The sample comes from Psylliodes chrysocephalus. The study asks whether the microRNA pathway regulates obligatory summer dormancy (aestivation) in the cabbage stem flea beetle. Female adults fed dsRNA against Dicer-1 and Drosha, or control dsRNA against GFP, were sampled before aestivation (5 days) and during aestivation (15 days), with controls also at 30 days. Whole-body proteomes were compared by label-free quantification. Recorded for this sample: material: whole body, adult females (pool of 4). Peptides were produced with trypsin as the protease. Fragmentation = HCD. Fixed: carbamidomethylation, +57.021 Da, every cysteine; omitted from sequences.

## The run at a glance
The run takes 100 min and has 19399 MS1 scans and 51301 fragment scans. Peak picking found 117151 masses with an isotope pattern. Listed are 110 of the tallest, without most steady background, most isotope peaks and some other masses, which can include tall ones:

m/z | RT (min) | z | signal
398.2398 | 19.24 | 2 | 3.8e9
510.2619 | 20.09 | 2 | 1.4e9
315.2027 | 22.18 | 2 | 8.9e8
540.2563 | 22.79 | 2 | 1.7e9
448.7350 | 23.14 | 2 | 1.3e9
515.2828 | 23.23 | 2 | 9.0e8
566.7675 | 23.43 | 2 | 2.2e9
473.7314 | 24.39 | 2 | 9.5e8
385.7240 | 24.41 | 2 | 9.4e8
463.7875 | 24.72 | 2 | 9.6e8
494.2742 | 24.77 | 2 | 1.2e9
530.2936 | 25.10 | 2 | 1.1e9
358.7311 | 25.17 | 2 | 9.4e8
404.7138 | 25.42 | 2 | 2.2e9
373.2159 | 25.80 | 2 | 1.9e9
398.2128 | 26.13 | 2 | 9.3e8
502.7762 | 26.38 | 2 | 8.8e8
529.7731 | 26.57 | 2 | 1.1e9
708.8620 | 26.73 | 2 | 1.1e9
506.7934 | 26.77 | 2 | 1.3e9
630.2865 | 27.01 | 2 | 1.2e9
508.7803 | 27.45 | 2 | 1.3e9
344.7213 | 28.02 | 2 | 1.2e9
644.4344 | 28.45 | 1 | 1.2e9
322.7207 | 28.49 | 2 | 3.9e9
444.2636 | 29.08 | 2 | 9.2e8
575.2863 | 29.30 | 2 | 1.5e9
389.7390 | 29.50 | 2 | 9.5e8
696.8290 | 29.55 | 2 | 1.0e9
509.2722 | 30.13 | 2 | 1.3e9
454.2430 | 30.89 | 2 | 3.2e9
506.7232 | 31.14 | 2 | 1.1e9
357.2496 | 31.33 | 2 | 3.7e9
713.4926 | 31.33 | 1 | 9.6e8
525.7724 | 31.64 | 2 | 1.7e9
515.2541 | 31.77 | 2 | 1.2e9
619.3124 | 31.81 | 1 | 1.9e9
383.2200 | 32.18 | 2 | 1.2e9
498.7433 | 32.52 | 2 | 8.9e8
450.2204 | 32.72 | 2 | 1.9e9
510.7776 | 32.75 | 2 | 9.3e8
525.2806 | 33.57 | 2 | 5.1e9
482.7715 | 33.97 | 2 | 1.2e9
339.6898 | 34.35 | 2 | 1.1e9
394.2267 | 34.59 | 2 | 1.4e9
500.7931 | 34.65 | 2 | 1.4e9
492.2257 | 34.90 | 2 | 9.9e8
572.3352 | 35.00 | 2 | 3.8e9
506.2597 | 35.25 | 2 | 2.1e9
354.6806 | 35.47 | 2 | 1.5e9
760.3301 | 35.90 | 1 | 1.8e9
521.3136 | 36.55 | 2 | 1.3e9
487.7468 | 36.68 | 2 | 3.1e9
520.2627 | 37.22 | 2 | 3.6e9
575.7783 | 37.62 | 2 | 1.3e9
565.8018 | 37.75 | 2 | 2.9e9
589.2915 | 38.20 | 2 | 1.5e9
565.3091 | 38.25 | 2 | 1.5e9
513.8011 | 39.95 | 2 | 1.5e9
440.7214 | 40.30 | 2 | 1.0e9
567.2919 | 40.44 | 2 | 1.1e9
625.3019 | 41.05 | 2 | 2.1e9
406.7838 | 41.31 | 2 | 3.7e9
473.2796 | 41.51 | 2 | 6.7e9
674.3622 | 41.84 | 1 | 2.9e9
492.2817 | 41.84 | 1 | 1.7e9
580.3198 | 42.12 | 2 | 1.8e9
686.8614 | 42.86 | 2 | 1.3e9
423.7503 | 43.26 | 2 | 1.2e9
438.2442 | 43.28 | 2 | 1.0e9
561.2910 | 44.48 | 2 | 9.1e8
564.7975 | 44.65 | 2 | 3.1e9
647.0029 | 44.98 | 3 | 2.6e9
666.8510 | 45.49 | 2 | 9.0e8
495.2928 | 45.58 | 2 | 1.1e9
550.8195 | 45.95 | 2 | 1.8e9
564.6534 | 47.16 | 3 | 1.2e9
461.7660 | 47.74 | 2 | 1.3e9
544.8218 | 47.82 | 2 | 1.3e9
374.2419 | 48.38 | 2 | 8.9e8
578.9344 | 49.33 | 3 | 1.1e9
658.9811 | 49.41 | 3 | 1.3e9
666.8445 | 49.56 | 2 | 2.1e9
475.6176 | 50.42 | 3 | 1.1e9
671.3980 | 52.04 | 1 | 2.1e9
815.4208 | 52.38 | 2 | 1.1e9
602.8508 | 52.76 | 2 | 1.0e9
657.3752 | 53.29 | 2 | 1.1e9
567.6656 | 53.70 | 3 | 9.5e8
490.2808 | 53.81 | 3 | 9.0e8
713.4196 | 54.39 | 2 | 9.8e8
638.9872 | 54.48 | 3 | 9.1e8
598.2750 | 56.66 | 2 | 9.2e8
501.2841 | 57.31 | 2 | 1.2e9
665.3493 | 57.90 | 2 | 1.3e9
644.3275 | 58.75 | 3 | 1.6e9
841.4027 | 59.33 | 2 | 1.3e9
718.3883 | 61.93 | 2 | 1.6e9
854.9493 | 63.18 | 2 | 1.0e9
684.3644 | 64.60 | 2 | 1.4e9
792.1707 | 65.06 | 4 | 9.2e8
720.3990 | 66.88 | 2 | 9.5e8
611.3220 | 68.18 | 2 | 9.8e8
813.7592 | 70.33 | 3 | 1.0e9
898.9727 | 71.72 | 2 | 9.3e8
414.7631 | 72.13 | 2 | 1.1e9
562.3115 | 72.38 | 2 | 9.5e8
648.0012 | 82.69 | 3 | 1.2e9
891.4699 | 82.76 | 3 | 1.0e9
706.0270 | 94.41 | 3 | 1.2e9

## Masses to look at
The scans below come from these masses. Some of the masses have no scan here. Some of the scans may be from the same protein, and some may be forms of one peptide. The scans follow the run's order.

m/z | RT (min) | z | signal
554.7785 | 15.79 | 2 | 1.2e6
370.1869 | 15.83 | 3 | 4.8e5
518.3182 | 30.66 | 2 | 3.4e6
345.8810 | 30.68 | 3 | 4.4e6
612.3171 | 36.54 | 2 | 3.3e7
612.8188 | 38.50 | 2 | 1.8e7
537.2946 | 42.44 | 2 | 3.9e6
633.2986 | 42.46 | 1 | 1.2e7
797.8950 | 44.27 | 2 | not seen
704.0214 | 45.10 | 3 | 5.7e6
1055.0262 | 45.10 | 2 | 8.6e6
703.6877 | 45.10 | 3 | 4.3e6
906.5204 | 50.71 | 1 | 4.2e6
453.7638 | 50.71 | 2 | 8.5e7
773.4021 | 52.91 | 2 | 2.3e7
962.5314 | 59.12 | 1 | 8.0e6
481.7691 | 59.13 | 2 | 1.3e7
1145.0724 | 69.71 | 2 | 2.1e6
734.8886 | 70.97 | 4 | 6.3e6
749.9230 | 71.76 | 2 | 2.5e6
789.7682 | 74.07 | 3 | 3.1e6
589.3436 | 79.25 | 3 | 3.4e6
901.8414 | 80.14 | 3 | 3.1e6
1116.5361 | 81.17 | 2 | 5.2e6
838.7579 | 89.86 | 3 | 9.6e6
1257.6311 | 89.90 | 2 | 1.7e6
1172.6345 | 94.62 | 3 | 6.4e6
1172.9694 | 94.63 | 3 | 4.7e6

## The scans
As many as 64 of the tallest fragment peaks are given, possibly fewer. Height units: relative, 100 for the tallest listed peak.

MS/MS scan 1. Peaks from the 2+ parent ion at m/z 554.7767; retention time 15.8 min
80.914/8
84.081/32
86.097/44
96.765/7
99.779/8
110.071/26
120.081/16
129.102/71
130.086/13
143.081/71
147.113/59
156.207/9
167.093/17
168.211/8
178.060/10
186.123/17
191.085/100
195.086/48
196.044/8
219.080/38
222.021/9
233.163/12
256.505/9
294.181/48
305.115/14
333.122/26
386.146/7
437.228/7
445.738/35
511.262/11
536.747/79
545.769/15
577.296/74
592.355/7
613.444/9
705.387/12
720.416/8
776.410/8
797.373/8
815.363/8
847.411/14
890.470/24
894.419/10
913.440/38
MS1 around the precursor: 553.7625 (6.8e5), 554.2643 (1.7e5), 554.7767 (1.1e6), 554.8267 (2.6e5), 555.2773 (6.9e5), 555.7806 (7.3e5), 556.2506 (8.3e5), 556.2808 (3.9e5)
Annotation:
a2	191.085
y5	577.296
y1-H2O	129.102
y1	147.113
y2	294.181
b2	219.080
y8²⁺	445.738
Imm-K-NH3	84.081
b3	333.122
y8	890.470
Imm-F	120.081
precursor-H2O²⁺	545.769
y1-NH3	130.086
y6	705.387
y9²⁺	511.262
b8-H2O	797.373
b8	815.363
b4-H2O	386.146
y8-NH3²⁺	437.228
Match: SMNAKPGEFK (99%)
From: Mitochondrial dicarboxylate carrier (PSYICH_LOCUS9761, A0A9P0CWY4)

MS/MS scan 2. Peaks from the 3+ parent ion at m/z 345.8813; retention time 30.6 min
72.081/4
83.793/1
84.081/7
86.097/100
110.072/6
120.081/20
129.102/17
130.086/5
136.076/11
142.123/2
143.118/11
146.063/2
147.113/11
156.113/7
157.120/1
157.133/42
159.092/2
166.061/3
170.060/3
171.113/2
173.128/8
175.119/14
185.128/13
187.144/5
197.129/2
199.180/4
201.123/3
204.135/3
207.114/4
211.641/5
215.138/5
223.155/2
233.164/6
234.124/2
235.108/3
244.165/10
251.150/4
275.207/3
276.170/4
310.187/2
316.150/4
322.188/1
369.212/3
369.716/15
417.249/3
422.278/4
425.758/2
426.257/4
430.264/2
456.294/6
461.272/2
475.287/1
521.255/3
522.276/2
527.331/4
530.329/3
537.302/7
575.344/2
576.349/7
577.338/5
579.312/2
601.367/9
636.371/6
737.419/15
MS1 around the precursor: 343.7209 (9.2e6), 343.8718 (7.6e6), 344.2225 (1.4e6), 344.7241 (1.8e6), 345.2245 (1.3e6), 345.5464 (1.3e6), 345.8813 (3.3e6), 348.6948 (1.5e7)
Annotation:
Imm-L/I	86.097
a2	157.133
y6²⁺	369.716
y1	175.119
b2	185.128
y5	601.367
Imm-H	110.072
y7²⁺	426.257
LH internal	251.150
y4	530.329
y3	417.249
LH-CO internal	223.155
LHA internal	322.188
Match: ALLHALIER (90%)
From: Uncharacterized protein (PSYICH_LOCUS1937, A0A9P0CLC3)
Apparently also in the isolation window: LAITVDFKK, charge 3, m/z 345.55; its peaks: y1 147.113, y2 275.207, y3 422.278, y4 537.302, y5 636.371, y6 737.419

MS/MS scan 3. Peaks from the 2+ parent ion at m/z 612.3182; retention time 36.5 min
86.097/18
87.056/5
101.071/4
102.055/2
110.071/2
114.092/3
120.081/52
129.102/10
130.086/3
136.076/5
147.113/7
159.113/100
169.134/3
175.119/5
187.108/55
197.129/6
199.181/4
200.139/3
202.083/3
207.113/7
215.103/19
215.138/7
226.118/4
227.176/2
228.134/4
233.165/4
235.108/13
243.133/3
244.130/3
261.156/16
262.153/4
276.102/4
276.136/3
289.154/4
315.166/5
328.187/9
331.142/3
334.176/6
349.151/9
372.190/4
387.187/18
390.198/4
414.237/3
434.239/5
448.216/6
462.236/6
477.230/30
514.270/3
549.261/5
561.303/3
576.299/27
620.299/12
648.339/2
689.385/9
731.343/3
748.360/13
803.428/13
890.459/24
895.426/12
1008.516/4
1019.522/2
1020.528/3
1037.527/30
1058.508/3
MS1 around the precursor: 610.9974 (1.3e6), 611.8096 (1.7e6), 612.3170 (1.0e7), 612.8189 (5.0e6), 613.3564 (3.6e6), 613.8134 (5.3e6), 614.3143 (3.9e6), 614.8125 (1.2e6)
Annotation:
a2	159.113
b2	187.108
Imm-F	120.081
y9	1037.527
y4	477.230
y5	576.299
y8	890.459
Imm-L/I	86.097
y2	261.156
y7	803.428
FS internal	235.108
y1-H2O	129.102
FSN internal	349.151
y6	689.385
FS-CO internal	207.113
y1	147.113
FSNI internal	462.236
b3	334.176
VFSN internal	448.216
SNI internal	315.166
Imm-N	87.056
y3-H2O	372.190
y3	390.198
NI internal	228.134
FSN-H2O internal	331.142
NI-CO internal	200.139
y2-NH3	244.130
y1-NH3	130.086
y9-H2O 13C	1020.528
SNIV internal	414.237
SN internal	202.083
Imm-E	102.055
b6	648.339
y9-H2O	1019.522
Match: SVFSNIVSENK (99%)
From: Bifunctional purine biosynthesis protein ATIC (PSYICH_LOCUS1701, A0A9P0CFK2)

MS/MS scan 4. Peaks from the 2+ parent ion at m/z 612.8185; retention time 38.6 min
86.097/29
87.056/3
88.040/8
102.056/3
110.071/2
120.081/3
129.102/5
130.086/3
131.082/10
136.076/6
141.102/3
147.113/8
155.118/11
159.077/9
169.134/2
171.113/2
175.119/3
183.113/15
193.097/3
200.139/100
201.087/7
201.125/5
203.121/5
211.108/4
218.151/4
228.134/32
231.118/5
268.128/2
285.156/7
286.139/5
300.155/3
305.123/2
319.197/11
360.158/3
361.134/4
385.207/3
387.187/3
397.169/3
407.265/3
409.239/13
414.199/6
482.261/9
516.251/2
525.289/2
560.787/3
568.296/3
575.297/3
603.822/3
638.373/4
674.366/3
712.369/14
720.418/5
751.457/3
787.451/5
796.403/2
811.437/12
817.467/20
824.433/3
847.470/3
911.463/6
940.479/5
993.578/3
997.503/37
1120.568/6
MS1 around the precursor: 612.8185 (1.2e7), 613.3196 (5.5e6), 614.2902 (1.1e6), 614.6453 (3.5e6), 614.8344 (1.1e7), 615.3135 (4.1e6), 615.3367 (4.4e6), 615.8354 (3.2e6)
Annotation:
a2	200.139
y9	997.503
b2	228.134
Imm-L/I	86.097
y6	712.369
y7	811.437
y3	319.197
y4	482.261
y1	147.113
b3	285.156
Imm-Y	136.076
b4	414.199
VM-CO internal	203.121
y2-NH3	201.125
y8	940.479
y1-H2O	129.102
VM internal	231.118
GEV internal	286.139
y2	218.151
b2-NH3	211.108
LGE internal	300.155
a1	87.056
y1-NH3	130.086
b4-NH3	397.169
GEVV internal	385.207
Imm-E	102.056
LG internal	171.113
b3-NH3	268.128
Match: NLGEVVMYTAK (99%)
From: Mitochondrial dicarboxylate carrier (PSYICH_LOCUS9761, A0A9P0CWY4)

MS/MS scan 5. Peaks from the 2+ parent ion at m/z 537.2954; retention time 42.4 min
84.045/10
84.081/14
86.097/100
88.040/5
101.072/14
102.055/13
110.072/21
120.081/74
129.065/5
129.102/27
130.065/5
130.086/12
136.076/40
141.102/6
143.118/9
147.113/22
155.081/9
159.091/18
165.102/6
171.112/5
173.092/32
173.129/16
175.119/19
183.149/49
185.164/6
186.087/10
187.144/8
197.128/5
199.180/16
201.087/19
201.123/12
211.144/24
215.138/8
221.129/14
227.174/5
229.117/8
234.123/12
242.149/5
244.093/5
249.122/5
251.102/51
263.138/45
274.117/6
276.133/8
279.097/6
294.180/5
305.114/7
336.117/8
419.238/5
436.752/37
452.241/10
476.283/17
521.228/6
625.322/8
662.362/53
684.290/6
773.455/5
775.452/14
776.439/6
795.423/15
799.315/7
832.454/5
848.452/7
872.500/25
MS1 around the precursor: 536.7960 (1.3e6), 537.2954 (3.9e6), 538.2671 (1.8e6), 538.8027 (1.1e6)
Annotation:
Imm-L/I	86.097
y5	662.362
y7²⁺	436.752
a2	173.092
y7	872.500
y1	175.119
b2	201.087
Imm-W	159.091
y4	476.283
y6	775.452
Imm-E	102.055
Imm-E-H2O	84.045
Match: AEPLWSTLR isolated at M+1 (99%)
From: RAVE complex protein Rav1 C-terminal domain-containing protein (PSYICH_LOCUS7139, A0A9P0CXE4)

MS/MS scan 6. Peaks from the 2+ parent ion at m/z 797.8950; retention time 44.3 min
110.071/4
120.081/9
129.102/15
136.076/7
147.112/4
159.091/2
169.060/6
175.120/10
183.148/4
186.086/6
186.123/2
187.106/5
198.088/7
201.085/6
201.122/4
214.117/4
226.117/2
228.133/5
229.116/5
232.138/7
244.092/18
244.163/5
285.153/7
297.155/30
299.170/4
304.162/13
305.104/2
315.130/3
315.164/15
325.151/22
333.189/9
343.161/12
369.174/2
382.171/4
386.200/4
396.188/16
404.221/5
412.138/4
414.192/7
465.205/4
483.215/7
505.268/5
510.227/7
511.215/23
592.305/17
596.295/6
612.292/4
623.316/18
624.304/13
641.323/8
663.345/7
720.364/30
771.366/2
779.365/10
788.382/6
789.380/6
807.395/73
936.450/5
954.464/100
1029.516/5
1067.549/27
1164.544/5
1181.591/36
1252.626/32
Annotation:
y10	954.464
y9	807.395
y12	1181.591
y13	1252.626
y8	720.364
y11	1067.549
b6-NH3	511.215
b4-H2O	325.151
b7-H2O	623.316
b3	244.092
y6	592.305
b5-H2O	396.188
a4	315.164
b7-NH3	624.304
b4	343.161
y1	175.120
Imm-F	120.081
y3	333.189
b7	641.323
y7	663.345
VAN internal	285.153
b5	414.192
y2	232.138
b6-H2O	510.227
AN internal	186.086
precursor-NH3²⁺	789.380
b2-H2O	169.060
b8	788.382
y5	505.268
y10-H2O	936.450
y4	404.221
NL internal	228.133
GGV internal	214.117
a5	386.200
ANL internal	299.170
b8-NH3	771.366
Match: EGGVANLFSGASTATGR (99%)
From: Mitochondrial dicarboxylate carrier (PSYICH_LOCUS9761, A0A9P0CWY4)

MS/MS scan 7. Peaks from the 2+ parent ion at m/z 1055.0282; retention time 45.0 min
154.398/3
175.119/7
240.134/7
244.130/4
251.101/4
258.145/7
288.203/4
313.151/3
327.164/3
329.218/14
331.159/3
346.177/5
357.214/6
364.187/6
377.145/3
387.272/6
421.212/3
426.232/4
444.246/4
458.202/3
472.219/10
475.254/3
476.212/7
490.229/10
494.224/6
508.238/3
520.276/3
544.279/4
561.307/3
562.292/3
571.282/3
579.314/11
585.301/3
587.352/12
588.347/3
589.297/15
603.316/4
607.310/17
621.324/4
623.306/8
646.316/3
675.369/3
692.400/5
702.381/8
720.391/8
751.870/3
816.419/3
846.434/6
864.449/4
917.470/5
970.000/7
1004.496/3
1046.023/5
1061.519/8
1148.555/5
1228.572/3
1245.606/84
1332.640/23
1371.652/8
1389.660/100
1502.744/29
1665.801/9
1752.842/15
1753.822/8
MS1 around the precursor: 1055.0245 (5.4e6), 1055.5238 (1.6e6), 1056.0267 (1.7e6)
Annotation:
y14	1389.660
y12	1245.606
y15	1502.744
y13	1332.640
b6	607.310
y17	1752.842
b6-H2O	589.297
a4	329.218
y5	587.352
a6	579.314
y16	1665.801
y12²⁺	623.306
y6	702.381
b7	720.391
y10	1061.519
y14-H2O	1371.652
b3-H2O	240.134
b3	258.145
y1	175.119
b4	357.214
y3	387.272
b9-H2O	846.434
SYI internal	364.187
a7	692.400
precursor-H2O²⁺	1046.023
y11	1148.555
y8	917.470
SYI-H2O internal	346.177
SGV internal	244.130
SY internal	251.101
b5	444.246
b9	864.449
y2	288.203
b5-H2O	426.232
y15²⁺	751.870
y9	1004.496
y12-NH3	1228.572
SGVS internal	331.159
y7	816.419
Match: LSGVSYIGSPSGSTNDAEVIR (99%)
From: Bifunctional purine biosynthesis protein ATIC (PSYICH_LOCUS1701, A0A9P0CFK2)

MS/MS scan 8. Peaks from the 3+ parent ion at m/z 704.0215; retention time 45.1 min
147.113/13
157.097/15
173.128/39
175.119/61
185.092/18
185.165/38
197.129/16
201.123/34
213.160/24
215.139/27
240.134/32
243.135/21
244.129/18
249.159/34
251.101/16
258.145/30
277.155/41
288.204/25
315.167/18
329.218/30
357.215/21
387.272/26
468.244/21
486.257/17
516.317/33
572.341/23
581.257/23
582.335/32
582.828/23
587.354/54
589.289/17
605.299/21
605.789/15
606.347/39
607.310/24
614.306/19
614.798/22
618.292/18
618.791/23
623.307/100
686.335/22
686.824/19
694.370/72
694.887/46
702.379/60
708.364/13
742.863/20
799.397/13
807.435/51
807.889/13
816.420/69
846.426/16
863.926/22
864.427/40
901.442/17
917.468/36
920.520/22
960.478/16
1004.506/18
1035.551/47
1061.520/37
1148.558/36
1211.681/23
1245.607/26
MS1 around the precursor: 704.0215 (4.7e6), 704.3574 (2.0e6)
Annotation:
y12²⁺	623.307
y7	816.420
y1	175.119
y6	702.379
y5	587.354
YI internal	277.155
a2	173.128
VI-CO internal	185.165
y10	1061.520
y8	917.468
y11	1148.558
b2	201.123
YI-CO internal	249.159
y4	516.317
b3-H2O	240.134
a4	329.218
b3	258.145
y3	387.272
y12	1245.607
y2	288.204
b6	607.310
VI internal	213.160
y12-NH3²⁺	614.798
y14-H2O²⁺	686.335
b4	357.215
y15-H2O²⁺	742.863
y14-NH3²⁺	686.824
y12-H2O²⁺	614.306
SP internal	185.092
SGV internal	244.129
y9	1004.506
SY internal	251.101
b9-H2O	846.426
GV internal	157.097
y7-NH3	799.397
Match: LSGVSYIGSPSGSTNDAEVIR isolated at M+1 (99%)
From: Bifunctional purine biosynthesis protein ATIC (PSYICH_LOCUS1701, A0A9P0CFK2)

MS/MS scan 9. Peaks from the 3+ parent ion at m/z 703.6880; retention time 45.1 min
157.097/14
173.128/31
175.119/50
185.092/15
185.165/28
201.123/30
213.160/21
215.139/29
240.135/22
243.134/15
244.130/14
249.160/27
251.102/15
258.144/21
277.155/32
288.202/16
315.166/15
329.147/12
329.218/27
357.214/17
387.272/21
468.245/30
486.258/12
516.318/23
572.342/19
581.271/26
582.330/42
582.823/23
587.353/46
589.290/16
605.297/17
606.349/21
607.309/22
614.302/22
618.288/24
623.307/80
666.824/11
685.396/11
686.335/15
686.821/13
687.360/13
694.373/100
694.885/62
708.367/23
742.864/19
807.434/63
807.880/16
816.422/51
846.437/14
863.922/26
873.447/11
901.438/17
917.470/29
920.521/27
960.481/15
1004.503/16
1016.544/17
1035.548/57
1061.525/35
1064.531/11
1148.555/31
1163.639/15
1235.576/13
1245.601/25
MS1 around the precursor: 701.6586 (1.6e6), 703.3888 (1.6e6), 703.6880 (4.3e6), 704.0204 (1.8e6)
Same neutral mass as scan 7, at another charge and at about the same time. The peaks in common include scan 7's y5, y7, y8, y9, y10, y11, y12 and y12²⁺.
Annotation:
y12²⁺	623.307
y7	816.422
y1	175.119
y5	587.353
y10	1061.525
YI internal	277.155
a2	173.128
y11	1148.555
b2	201.123
y8	917.470
VI-CO internal	185.165
a4	329.218
YI-CO internal	249.160
y12	1245.601
y4	516.318
b3-H2O	240.135
y12-H2O²⁺	614.302
b6	607.309
VI internal	213.160
b3	258.144
y3	387.272
y15-H2O²⁺	742.864
b4	357.214
y9	1004.503
y2	288.202
SP internal	185.092
SY internal	251.102
y14-H2O²⁺	686.335
GV internal	157.097
b9-H2O	846.437
SGV internal	244.130
y14-NH3²⁺	686.821
GSPS internal	329.147
y13²⁺	666.824
Match: LSGVSYIGSPSGSTNDAEVIR (99%)
From: Bifunctional purine biosynthesis protein ATIC (PSYICH_LOCUS1701, A0A9P0CFK2)

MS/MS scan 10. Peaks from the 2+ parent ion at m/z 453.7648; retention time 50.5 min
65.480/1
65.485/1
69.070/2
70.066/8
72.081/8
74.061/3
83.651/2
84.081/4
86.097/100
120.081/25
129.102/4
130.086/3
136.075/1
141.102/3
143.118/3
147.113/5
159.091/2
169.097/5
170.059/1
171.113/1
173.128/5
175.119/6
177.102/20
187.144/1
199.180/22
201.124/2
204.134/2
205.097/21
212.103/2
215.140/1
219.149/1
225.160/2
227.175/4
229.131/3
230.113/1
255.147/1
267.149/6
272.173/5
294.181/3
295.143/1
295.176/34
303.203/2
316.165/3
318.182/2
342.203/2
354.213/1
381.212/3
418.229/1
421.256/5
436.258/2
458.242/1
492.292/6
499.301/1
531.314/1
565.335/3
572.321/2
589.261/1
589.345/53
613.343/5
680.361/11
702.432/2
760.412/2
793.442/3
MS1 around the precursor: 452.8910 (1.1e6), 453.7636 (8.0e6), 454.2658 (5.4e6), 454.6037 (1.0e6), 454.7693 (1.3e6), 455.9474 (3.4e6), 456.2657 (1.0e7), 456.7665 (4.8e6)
Annotation:
Imm-L/I	86.097
y5	589.345
y5²⁺	295.176
Imm-F	120.081
b2	205.097
a2	177.102
Imm-V	72.081
Imm-P	70.066
y4	492.292
y1	175.119
y3	421.256
PA internal	169.097
PAF internal	316.165
PA-CO internal	141.102
y6	702.432
y5-NH3	572.321
b3	318.182
Match: GFIPAFVR (95%)
From: Mitochondrial dicarboxylate carrier (PSYICH_LOCUS9761, A0A9P0CWY4)

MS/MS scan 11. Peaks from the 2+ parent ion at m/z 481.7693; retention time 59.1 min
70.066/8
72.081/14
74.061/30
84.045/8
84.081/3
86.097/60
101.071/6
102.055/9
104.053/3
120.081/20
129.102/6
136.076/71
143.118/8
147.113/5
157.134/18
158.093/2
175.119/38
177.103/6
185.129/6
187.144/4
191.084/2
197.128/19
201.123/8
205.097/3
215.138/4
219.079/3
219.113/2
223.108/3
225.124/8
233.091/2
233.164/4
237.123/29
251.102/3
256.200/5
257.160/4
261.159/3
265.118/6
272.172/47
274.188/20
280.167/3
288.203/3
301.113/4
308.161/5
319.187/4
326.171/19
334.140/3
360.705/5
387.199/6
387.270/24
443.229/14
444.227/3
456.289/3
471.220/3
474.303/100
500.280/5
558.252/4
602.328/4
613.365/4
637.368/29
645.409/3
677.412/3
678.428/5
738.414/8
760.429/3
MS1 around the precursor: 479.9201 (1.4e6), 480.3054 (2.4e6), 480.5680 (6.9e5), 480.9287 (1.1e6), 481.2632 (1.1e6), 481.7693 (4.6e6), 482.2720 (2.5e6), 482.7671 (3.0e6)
Annotation:
y4	474.303
Imm-Y	136.076
Imm-L/I	86.097
y1	175.119
Imm-T	74.061
y5	637.368
TY-CO internal	237.123
y3	387.270
y2	274.188
b3	326.171
a2	197.128
Imm-V	72.081
b2	225.124
SL internal	201.123
y6	738.414
a1	84.045
TY internal	265.118
Imm-Q	101.071
y6-H2O²⁺	360.705
b3-H2O	308.161
y2-NH3	257.160
LT internal	215.138
y5²⁺	319.187
LT-CO internal	187.144
b5-H2O	558.252
b4-H2O	471.220
YS internal	251.102
YS-CO internal	223.108
y4-H2O	456.289
y1-NH3	158.093
YS-H2O internal	233.091
Match: [Gln->pyro-Glu]-QLTYSLVR (99%)
From: Mitochondrial dicarboxylate carrier (PSYICH_LOCUS9761, A0A9P0CWY4)

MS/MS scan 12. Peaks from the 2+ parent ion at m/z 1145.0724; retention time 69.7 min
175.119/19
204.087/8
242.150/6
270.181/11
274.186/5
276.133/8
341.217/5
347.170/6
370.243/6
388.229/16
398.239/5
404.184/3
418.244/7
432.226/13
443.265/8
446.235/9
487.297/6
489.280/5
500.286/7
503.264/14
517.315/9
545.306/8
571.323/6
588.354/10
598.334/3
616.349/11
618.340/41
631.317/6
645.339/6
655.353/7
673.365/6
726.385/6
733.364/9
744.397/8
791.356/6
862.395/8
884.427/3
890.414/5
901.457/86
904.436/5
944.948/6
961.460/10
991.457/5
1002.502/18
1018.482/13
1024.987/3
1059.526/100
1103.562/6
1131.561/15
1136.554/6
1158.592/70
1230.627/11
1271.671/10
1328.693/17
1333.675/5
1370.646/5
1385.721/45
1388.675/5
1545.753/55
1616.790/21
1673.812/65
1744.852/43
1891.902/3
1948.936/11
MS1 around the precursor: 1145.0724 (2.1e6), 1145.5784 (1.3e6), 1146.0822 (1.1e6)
Annotation:
y10	1059.526
y8	901.457
y11	1158.592
y17	1673.812
y15	1545.753
y14	1385.721
y18	1744.852
y5	618.340
y16	1616.790
y1	175.119
y9	1002.502
y13	1328.693
y3	388.229
b13	1131.561
b12	1018.482
b7	616.349
b3	270.181
b14	1230.627
y20	1948.936
b11	961.460
a7	588.354
y12	1271.671
a6	517.315
y6	733.364
b9	744.397
b6	545.306
AGF internal	276.133
b8-H2O	655.353
GIA internal	242.150
y4	487.297
a5	370.243
precursor-NH3²⁺	1136.554
b8	673.365
b9-H2O	726.385
a13	1103.562
AGFA internal	347.170
b10	904.436
b5	398.239
y2	274.186
b4	341.217
b7-H2O	598.334
y8-NH3	884.427
y19	1891.902
Match: VGIAGFAGACGGIVGTPADMVNVR (90%)
From: Mitochondrial dicarboxylate carrier (PSYICH_LOCUS9761, A0A9P0CWY4)

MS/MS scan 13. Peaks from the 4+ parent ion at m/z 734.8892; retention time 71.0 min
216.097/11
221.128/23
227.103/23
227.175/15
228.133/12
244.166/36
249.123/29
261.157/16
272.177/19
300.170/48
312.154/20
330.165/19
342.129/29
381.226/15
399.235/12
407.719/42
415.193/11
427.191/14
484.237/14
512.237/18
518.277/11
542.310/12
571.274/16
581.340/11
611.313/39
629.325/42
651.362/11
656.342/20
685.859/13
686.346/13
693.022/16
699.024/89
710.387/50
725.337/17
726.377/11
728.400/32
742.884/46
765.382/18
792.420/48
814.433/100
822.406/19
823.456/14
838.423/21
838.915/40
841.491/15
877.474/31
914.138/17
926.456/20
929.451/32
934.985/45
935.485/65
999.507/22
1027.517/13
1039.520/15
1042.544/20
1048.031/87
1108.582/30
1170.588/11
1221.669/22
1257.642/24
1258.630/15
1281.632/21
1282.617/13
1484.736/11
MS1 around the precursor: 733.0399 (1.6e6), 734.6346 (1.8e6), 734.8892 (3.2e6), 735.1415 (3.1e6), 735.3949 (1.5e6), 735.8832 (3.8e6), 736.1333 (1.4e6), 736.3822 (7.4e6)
Annotation:
y7	814.433
y19³⁺	699.024
y19²⁺	1048.031
y17²⁺ 13C	935.485
b6-H2O	710.387
y14²⁺	792.420
b2	300.170
y13²⁺	742.884
y17²⁺	934.985
b5	629.325
y7²⁺	407.719
b5-H2O	611.313
y2	244.166
y8	929.451
b6	728.400
y16²⁺	877.474
PED internal	342.129
y11	1257.642
PE internal	227.103
y18²⁺	999.507
VET-H2O internal	312.154
y17-NH3²⁺	926.456
y9	1042.544
VET internal	330.165
a2	272.177
PEDGL internal	512.237
PQAHH internal	571.274
b7	841.491
y3	381.226
y19-NH3²⁺	1039.520
y12²⁺	685.859
b3	399.235
NL internal	228.133
y13	1484.736
y10	1170.588
y4	518.277
SQ internal	216.097
Match: LWVETVLPEDGLVNLSQLDPQAHHPK isolated at M+1 (99%)
From: RAVE complex protein Rav1 C-terminal domain-containing protein (PSYICH_LOCUS7139, A0A9P0CXE4)

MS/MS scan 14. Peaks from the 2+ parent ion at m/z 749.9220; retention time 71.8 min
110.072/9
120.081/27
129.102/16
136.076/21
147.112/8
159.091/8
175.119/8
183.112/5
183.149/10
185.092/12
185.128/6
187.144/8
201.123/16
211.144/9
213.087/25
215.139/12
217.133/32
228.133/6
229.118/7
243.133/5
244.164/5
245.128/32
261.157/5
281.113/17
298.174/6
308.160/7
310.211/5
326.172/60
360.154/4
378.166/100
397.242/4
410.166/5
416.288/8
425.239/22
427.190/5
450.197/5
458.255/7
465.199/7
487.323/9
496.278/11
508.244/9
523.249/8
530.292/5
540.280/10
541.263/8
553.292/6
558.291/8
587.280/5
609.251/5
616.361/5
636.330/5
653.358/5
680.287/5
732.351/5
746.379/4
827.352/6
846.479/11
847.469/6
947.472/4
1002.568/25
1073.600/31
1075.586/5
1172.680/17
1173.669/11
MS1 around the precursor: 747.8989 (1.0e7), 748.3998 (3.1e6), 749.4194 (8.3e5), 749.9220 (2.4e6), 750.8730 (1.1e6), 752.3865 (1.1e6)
Annotation:
b3	326.172
y11	1073.600
b2	213.087
y10	1002.568
b4	425.239
y12	1172.680
y1-H2O	129.102
a2	185.092
b5	496.278
y8	846.479
y5	487.323
y1	147.112
y4	416.288
b3-H2O	308.160
b6	553.292
VAG internal	228.133
a3	298.174
y6	616.361
PIV internal	310.211
a4	397.242
Match: DPIVAGVMVEAGIVK isolated at M+1 (99%)
From: Eukaryotic translation initiation factor 5B (PSYICH_LOCUS5341, A0A9P0GBQ5)

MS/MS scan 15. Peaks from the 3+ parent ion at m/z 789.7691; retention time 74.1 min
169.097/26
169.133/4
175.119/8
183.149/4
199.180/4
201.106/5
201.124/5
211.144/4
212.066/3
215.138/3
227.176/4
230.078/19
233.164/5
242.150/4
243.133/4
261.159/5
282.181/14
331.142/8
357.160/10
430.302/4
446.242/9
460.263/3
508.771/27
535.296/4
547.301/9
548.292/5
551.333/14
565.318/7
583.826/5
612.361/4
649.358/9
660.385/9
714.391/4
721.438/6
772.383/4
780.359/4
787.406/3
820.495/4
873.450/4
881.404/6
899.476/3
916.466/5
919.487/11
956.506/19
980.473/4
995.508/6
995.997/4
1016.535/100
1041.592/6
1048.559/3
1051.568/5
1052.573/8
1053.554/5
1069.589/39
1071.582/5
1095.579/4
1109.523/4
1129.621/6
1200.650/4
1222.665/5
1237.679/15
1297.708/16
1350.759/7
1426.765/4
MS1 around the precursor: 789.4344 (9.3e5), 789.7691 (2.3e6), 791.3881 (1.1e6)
Annotation:
y8	1016.535
b10	1069.589
y8²⁺	508.771
PA internal	169.097
b9	956.506
y11	1297.708
b12	1237.679
LPA internal	282.181
y7	919.487
PMQ internal	357.160
y5	660.385
y4	547.301
y11²⁺	649.358
b10-NH3	1052.573
y1	175.119
b13	1350.759
y9²⁺	565.318
a10	1041.592
y9	1129.621
b11²⁺	583.826
b10-H2O	1051.568
IS internal	201.124
b10²⁺	535.296
y10	1200.650
LQ internal	242.150
LP internal	211.144
LP-CO internal	183.149
b5	612.361
IE internal	243.133
y3	460.263
IE-CO internal	215.138
b8	899.476
Match: KIELQTADGLPALPMQISWVR isolated at M+1 (99%)
From: RAVE complex protein Rav1 C-terminal domain-containing protein (PSYICH_LOCUS7139, A0A9P0CXE4)

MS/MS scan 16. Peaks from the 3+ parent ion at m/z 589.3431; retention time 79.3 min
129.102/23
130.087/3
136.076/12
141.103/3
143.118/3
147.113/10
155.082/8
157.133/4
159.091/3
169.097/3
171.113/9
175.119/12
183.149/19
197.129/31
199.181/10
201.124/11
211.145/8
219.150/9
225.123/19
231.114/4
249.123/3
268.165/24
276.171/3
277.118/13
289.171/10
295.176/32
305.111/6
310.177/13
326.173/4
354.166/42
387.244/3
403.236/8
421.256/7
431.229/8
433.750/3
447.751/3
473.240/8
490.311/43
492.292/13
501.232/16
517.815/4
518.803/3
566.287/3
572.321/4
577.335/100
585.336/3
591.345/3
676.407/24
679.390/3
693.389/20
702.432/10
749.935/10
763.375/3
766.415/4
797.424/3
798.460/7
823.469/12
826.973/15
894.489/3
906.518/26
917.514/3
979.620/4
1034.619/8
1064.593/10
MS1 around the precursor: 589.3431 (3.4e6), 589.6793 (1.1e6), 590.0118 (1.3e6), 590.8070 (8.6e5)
Against scan 10, this peptide measures about 859.49 Da heavier. Recurring here: scan 10's y1, y3, y4, y5²⁺ and y6. Moved by the same mass: that scan's b2 to 1064.593 (b10 here).
Annotation:
y5²⁺	295.176
y8	906.518
b3	268.165
y12²⁺	693.389
y15²⁺	826.973
y4	492.292
y1	175.119
b10	1064.593
y6	702.432
y13²⁺	749.935
b2	171.113
y9	1034.619
y3	421.256
y14²⁺	798.460
y9²⁺	517.815
y5-NH3	572.321
a2	143.118
b9	917.514
y10²⁺	591.345
b6	585.336
Match: LGPLGFFKGFIPAFVR (99%)
From: Mitochondrial dicarboxylate carrier (PSYICH_LOCUS9761, A0A9P0CWY4)

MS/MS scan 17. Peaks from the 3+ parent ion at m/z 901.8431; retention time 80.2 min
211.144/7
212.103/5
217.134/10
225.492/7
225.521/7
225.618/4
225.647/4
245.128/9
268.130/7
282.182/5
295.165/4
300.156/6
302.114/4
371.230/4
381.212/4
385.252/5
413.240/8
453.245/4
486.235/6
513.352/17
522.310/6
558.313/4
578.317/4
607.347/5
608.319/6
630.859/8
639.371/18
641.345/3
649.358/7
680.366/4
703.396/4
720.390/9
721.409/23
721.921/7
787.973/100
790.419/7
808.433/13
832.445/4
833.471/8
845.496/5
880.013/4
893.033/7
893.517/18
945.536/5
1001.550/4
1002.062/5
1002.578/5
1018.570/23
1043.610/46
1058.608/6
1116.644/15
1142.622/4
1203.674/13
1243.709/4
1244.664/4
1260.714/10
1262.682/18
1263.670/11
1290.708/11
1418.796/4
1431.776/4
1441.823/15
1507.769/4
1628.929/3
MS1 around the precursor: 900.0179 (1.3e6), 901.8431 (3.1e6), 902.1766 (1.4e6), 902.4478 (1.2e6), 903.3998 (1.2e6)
Annotation:
y11	1043.610
b6	721.409
b9	1018.570
b11	1262.682
y15	1441.823
b7	808.433
y8	720.390
y9	833.471
b7-H2O	790.419
y7	649.358
y11²⁺	522.310
b5	608.319
y13	1243.709
b12²⁺	680.366
b10²⁺	558.313
b8²⁺	453.245
b6-H2O	703.396
b11-H2O	1244.664
b9-NH3	1001.550
y6	578.317
Match: THQQLLSPLPFPTSLPLLAASVASSK (99%)
From: RAVE complex protein Rav1 C-terminal domain-containing protein (PSYICH_LOCUS7139, A0A9P0CXE4)

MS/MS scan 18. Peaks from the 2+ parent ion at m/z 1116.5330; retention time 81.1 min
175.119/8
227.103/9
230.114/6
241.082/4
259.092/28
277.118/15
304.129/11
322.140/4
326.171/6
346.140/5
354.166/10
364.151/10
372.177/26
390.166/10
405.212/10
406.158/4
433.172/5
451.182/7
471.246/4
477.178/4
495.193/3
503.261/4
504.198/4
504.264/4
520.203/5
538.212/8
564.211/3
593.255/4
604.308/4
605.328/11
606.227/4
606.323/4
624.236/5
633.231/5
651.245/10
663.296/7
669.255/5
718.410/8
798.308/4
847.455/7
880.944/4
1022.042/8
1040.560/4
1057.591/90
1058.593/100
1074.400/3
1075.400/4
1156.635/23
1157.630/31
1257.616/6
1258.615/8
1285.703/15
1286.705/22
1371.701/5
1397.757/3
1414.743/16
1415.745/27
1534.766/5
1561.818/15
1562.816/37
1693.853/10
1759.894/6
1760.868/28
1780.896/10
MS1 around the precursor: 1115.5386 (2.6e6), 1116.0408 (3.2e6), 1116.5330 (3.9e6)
Annotation:
y9 13C	1058.593
y9	1057.591
y11 13C	1286.705
y11	1285.703
b3-H2O	304.129
y5	605.328
y3	405.212
SFE internal	364.151
y1	175.119
b5	538.212
y6	718.410
b4	451.182
y7	847.455
EVP internal	326.171
b4-H2O	433.172
b5-H2O	520.203
SFE-H2O internal	346.140
y9-NH3	1040.560
b3	322.140
Match: SSFESM[Oxidation]FDEVPIELTVTER (90%)
From: Bifunctional purine biosynthesis protein ATIC (PSYICH_LOCUS1701, A0A9P0CFK2)

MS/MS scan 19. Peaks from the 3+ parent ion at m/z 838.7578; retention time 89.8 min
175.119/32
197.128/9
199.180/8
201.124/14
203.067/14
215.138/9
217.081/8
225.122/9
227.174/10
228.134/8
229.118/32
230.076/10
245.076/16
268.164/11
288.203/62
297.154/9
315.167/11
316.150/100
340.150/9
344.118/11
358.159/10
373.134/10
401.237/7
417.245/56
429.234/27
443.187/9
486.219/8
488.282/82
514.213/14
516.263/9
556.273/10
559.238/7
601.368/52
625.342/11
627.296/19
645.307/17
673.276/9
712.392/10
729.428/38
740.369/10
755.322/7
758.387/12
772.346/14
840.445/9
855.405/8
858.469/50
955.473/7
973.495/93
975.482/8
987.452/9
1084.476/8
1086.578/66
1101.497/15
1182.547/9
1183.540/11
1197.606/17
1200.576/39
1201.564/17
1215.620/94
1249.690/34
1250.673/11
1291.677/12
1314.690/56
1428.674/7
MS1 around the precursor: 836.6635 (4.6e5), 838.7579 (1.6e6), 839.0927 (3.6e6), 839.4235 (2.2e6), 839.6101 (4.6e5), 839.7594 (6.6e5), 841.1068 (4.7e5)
Annotation:
b3	316.150
y10	1215.620
y8	973.495
y4	488.282
y9	1086.578
y2	288.203
y3	417.245
y11	1314.690
y5	601.368
y7	858.469
b11	1200.576
y6	729.428
DL internal	229.118
y1	175.119
b4	429.234
b6-H2O	627.296
b6	645.307
y10-H2O	1197.606
DE internal	245.076
b10	1101.497
b2	203.067
LS internal	201.124
b7	758.387
b11-NH3	1183.540
NDN internal	344.118
DEQ internal	373.134
y6-NH3	712.392
ELD internal	358.159
ND internal	230.076
LL internal	227.174
ELD-H2O internal	340.150
NDNV internal	443.187
b9	987.452
b5	516.263
SE internal	217.081
LN internal	228.134
b10-NH3	1084.476
LDEQ internal	486.219
LL-CO internal	199.180
b8-NH3	855.405
a4	401.237
y8-H2O	955.473
b13	1428.674
Match: SDLLSELNDNVVELDEQLAELR (99%)
From: Uncharacterized protein (PSYICH_LOCUS1937, A0A9P0CLC3)

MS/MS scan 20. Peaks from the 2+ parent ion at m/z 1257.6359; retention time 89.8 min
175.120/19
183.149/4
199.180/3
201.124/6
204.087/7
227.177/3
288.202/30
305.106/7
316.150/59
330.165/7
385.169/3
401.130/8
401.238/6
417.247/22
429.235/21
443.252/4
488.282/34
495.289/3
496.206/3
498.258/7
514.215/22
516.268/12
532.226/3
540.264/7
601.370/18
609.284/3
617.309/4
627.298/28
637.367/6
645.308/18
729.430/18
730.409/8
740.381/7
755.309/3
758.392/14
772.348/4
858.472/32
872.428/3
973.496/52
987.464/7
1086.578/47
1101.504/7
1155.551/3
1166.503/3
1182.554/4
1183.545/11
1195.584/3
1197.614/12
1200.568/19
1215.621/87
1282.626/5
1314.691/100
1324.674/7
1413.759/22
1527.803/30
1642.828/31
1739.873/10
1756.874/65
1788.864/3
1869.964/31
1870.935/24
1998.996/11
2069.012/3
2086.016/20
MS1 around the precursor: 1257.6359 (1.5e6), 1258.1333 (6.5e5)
Same neutral mass as scan 19, in a different charge state and at about the same time. The peaks in common include that scan's y4, y5, y6, y7, y8, y9, y10 and y11.
Annotation:
y11	1314.691
y10	1215.621
y15	1756.874
b3	316.150
y8	973.496
y9	1086.578
y4	488.282
y7	858.472
y16	1869.964
y14	1642.828
y13	1527.803
y2	288.202
b6-H2O	627.298
y12	1413.759
y3	417.247
b4	429.235
y18	2086.016
b11	1200.568
y1	175.120
b6	645.308
y6	729.430
y5	601.370
b7	758.392
y10-H2O	1197.614
b5	516.268
b11-NH3	1183.545
y17	1998.996
LSE internal	330.165
b7-H2O	740.381
b10	1101.504
b5-H2O	498.258
b9	987.464
LS internal	201.124
a4	401.238
b12-NH3	1282.626
LLSE internal	443.252
b11-H2O	1182.554
LL internal	227.177
y18-NH3	2069.012
LL-CO internal	199.180
b8	872.428
Match: SDLLSELNDNVVELDEQLAELR (99%)
From: Uncharacterized protein (PSYICH_LOCUS1937, A0A9P0CLC3)

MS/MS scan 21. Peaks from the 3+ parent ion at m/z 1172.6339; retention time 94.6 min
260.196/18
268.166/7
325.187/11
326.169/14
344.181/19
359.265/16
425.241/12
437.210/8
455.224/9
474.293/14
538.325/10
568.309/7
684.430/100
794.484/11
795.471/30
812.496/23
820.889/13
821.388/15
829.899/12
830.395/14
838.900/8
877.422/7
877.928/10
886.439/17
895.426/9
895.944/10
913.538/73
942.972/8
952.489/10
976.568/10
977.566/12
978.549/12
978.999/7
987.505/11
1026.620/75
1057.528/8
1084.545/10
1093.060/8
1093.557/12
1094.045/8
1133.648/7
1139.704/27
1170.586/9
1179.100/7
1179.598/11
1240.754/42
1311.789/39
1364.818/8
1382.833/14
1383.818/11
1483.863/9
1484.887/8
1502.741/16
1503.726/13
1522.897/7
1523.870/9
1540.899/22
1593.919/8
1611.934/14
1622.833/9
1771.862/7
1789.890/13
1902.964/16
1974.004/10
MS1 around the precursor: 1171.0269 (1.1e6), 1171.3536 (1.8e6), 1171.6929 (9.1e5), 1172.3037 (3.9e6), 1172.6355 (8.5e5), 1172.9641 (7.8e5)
Annotation:
y6	684.430
y9	1026.620
y8	913.538
y11	1240.754
y12	1311.789
y7-NH3	795.471
y10	1139.704
y7	812.496
y15	1540.899
b3	344.181
y2	260.196
b16-H2O²⁺	886.439
b13	1502.741
y3	359.265
b17	1902.964
y16	1611.934
y4	474.293
b15-NH3²⁺	830.395
y13	1382.833
b3-H2O	326.169
b16	1789.890
PLDV internal	425.241
b21-NH3²⁺	1093.557
b15-H2O²⁺	829.899
b18²⁺	987.505
b23-NH3²⁺	1179.598
y7-H2O	794.484
b18	1974.004
PLDVL internal	538.325
y14	1483.863
y15-NH3	1523.870
y13-H2O	1364.818
y16-H2O	1593.919
b20-H2O²⁺	1057.528
b21-H2O²⁺	1093.060
b15²⁺	838.900
b17-H2O²⁺	942.972
b16-H2O	1771.862
b18-NH3²⁺	978.999
y15-H2O	1522.897
b23-H2O²⁺	1179.100
Match: TEIFNDNLGTHFLSSLIAGTAATLLTQPLDVLK isolated at M+2 (99%)
From: Mitochondrial dicarboxylate carrier (PSYICH_LOCUS9761, A0A9P0CWY4)

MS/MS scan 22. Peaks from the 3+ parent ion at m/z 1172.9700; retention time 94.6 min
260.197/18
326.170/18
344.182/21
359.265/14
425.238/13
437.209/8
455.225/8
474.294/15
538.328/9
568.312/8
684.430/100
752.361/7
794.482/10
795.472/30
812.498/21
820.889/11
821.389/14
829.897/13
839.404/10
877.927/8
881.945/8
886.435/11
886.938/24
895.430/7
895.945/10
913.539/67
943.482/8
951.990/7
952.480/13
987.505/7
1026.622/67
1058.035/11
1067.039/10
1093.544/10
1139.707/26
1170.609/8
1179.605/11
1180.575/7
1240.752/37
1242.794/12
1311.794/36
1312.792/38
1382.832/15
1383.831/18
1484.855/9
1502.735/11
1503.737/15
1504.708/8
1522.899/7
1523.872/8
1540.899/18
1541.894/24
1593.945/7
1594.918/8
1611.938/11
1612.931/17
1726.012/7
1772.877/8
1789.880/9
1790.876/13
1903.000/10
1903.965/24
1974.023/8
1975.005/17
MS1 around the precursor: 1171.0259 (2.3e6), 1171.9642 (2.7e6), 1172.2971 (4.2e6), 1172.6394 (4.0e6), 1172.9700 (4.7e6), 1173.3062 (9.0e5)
Annotation:
y6	684.430
y8	913.539
y9	1026.622
y12 13C	1312.792
y11	1240.752
y12	1311.794
y7-NH3	795.472
y10	1139.707
y15 13C	1541.894
b16-NH3²⁺	886.938
b3	344.182
y7	812.498
y15	1540.899
b3-H2O	326.170
y2	260.197
y13 13C	1383.831
y16 13C	1612.931
y4	474.294
b13 13C	1503.737
y13	1382.832
y3	359.265
PLDV internal	425.238
b15-H2O²⁺	829.897
b16 13C	1790.876
b16-H2O²⁺	886.435
b20-NH3²⁺	1058.035
y16	1611.938
b13	1502.735
b21-NH3²⁺	1093.544
y7-H2O	794.482
b16	1789.880
PLDVL internal	538.328
b17-NH3²⁺	943.482
y16-NH3	1594.918
b18	1974.023
y15-NH3	1523.872
b17²⁺	951.990
b18²⁺	987.505
y15-H2O	1522.899
Match: TEIFNDNLGTHFLSSLIAGTAATLLTQPLDVLK isolated at M+3 (40%); alternatively TEIFN[Deamidated]DNLGTHFLSSLIAGTAATLLTQPLDVLK isolated at M+2 (30%); alternatively TEIFNDN[Deamidated]LGTHFLSSLIAGTAATLLTQPLDVLK isolated at M+2 (25%)
The extra dalton could be deamidation or an isotope peak.
From: Mitochondrial dicarboxylate carrier (PSYICH_LOCUS9761, A0A9P0CWY4)

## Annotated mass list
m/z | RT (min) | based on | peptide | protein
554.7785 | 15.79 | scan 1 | SMNAKPGEFK | Mitochondrial dicarboxylate carrier (A0A9P0CWY4)
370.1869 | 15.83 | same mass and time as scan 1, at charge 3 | SMNAKPGEFK | Mitochondrial dicarboxylate carrier (A0A9P0CWY4)
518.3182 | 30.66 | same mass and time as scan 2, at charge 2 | ALLHALIER | Uncharacterized protein (A0A9P0CLC3)
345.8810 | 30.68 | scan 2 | ALLHALIER | Uncharacterized protein (A0A9P0CLC3)
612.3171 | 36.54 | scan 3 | SVFSNIVSENK | Bifunctional purine biosynthesis protein ATIC (A0A9P0CFK2)
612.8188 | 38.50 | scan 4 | NLGEVVMYTAK | Mitochondrial dicarboxylate carrier (A0A9P0CWY4)
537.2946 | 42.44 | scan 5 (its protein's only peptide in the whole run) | AEPLWSTLR isolated at M+1 | RAVE complex protein Rav1 C-terminal domain-containing protein (A0A9P0CXE4) (rests on one peptide)
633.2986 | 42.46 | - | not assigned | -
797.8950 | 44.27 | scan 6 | EGGVANLFSGASTATGR | Mitochondrial dicarboxylate carrier (A0A9P0CWY4)
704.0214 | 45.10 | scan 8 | LSGVSYIGSPSGSTNDAEVIR isolated at M+1 | Bifunctional purine biosynthesis protein ATIC (A0A9P0CFK2)
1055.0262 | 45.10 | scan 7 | LSGVSYIGSPSGSTNDAEVIR | Bifunctional purine biosynthesis protein ATIC (A0A9P0CFK2)
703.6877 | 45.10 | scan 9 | LSGVSYIGSPSGSTNDAEVIR | Bifunctional purine biosynthesis protein ATIC (A0A9P0CFK2)
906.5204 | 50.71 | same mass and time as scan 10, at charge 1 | GFIPAFVR | Mitochondrial dicarboxylate carrier (A0A9P0CWY4)
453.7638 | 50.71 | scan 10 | GFIPAFVR | Mitochondrial dicarboxylate carrier (A0A9P0CWY4)
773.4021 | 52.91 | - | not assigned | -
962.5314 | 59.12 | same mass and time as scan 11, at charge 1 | [Gln->pyro-Glu]-QLTYSLVR | Mitochondrial dicarboxylate carrier (A0A9P0CWY4)
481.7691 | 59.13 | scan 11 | [Gln->pyro-Glu]-QLTYSLVR | Mitochondrial dicarboxylate carrier (A0A9P0CWY4)
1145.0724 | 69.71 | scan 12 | VGIAGFAGACGGIVGTPADMVNVR | Mitochondrial dicarboxylate carrier (A0A9P0CWY4)
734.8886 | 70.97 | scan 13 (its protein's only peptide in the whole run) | LWVETVLPEDGLVNLSQLDPQAHHPK isolated at M+1 | RAVE complex protein Rav1 C-terminal domain-containing protein (A0A9P0CXE4) (rests on one peptide)
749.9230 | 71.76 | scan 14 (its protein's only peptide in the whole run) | DPIVAGVMVEAGIVK isolated at M+1 | Eukaryotic translation initiation factor 5B (A0A9P0GBQ5) (rests on one peptide)
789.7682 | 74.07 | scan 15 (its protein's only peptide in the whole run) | KIELQTADGLPALPMQISWVR isolated at M+1 | RAVE complex protein Rav1 C-terminal domain-containing protein (A0A9P0CXE4) (rests on one peptide)
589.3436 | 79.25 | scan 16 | LGPLGFFKGFIPAFVR | Mitochondrial dicarboxylate carrier (A0A9P0CWY4)
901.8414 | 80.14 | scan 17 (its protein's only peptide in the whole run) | THQQLLSPLPFPTSLPLLAASVASSK | RAVE complex protein Rav1 C-terminal domain-containing protein (A0A9P0CXE4) (rests on one peptide)
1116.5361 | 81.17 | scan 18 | SSFESM[Oxidation]FDEVPIELTVTER | Bifunctional purine biosynthesis protein ATIC (A0A9P0CFK2)
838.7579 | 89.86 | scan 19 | SDLLSELNDNVVELDEQLAELR | Uncharacterized protein (A0A9P0CLC3)
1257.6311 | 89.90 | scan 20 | SDLLSELNDNVVELDEQLAELR | Uncharacterized protein (A0A9P0CLC3)
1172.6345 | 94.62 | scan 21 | TEIFNDNLGTHFLSSLIAGTAATLLTQPLDVLK isolated at M+2 | Mitochondrial dicarboxylate carrier (A0A9P0CWY4)
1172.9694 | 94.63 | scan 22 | TEIFNDNLGTHFLSSLIAGTAATLLTQPLDVLK isolated at M+3 (uncertain) | Mitochondrial dicarboxylate carrier (A0A9P0CWY4)

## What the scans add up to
- Scans 1, 4, 6, 10, 11, 12, 16, 21 and 22: 8 peptides of Mitochondrial dicarboxylate carrier (PSYICH_LOCUS9761, A0A9P0CWY4). These scans cover residues 72-79, 99-122, 150-166, 188-220 and 223-259 of its 283 residues.
- Scans 2, 19 and 20: 2 peptides of Uncharacterized protein (PSYICH_LOCUS1937, A0A9P0CLC3). These scans cover residues 54-75 and 148-156 of its 159 residues.
- Scans 3, 7, 8, 9 and 18: 3 peptides of Bifunctional purine biosynthesis protein ATIC (PSYICH_LOCUS1701, A0A9P0CFK2). These scans cover residues 400-410, 508-526 and 555-575 of its 594 residues.
- Scans 5, 13, 15 and 17: 4 peptides of RAVE complex protein Rav1 C-terminal domain-containing protein (PSYICH_LOCUS7139, A0A9P0CXE4). These scans cover residues 284-309, 1233-1253, 1626-1634 and 2172-2197 of its 3015 residues.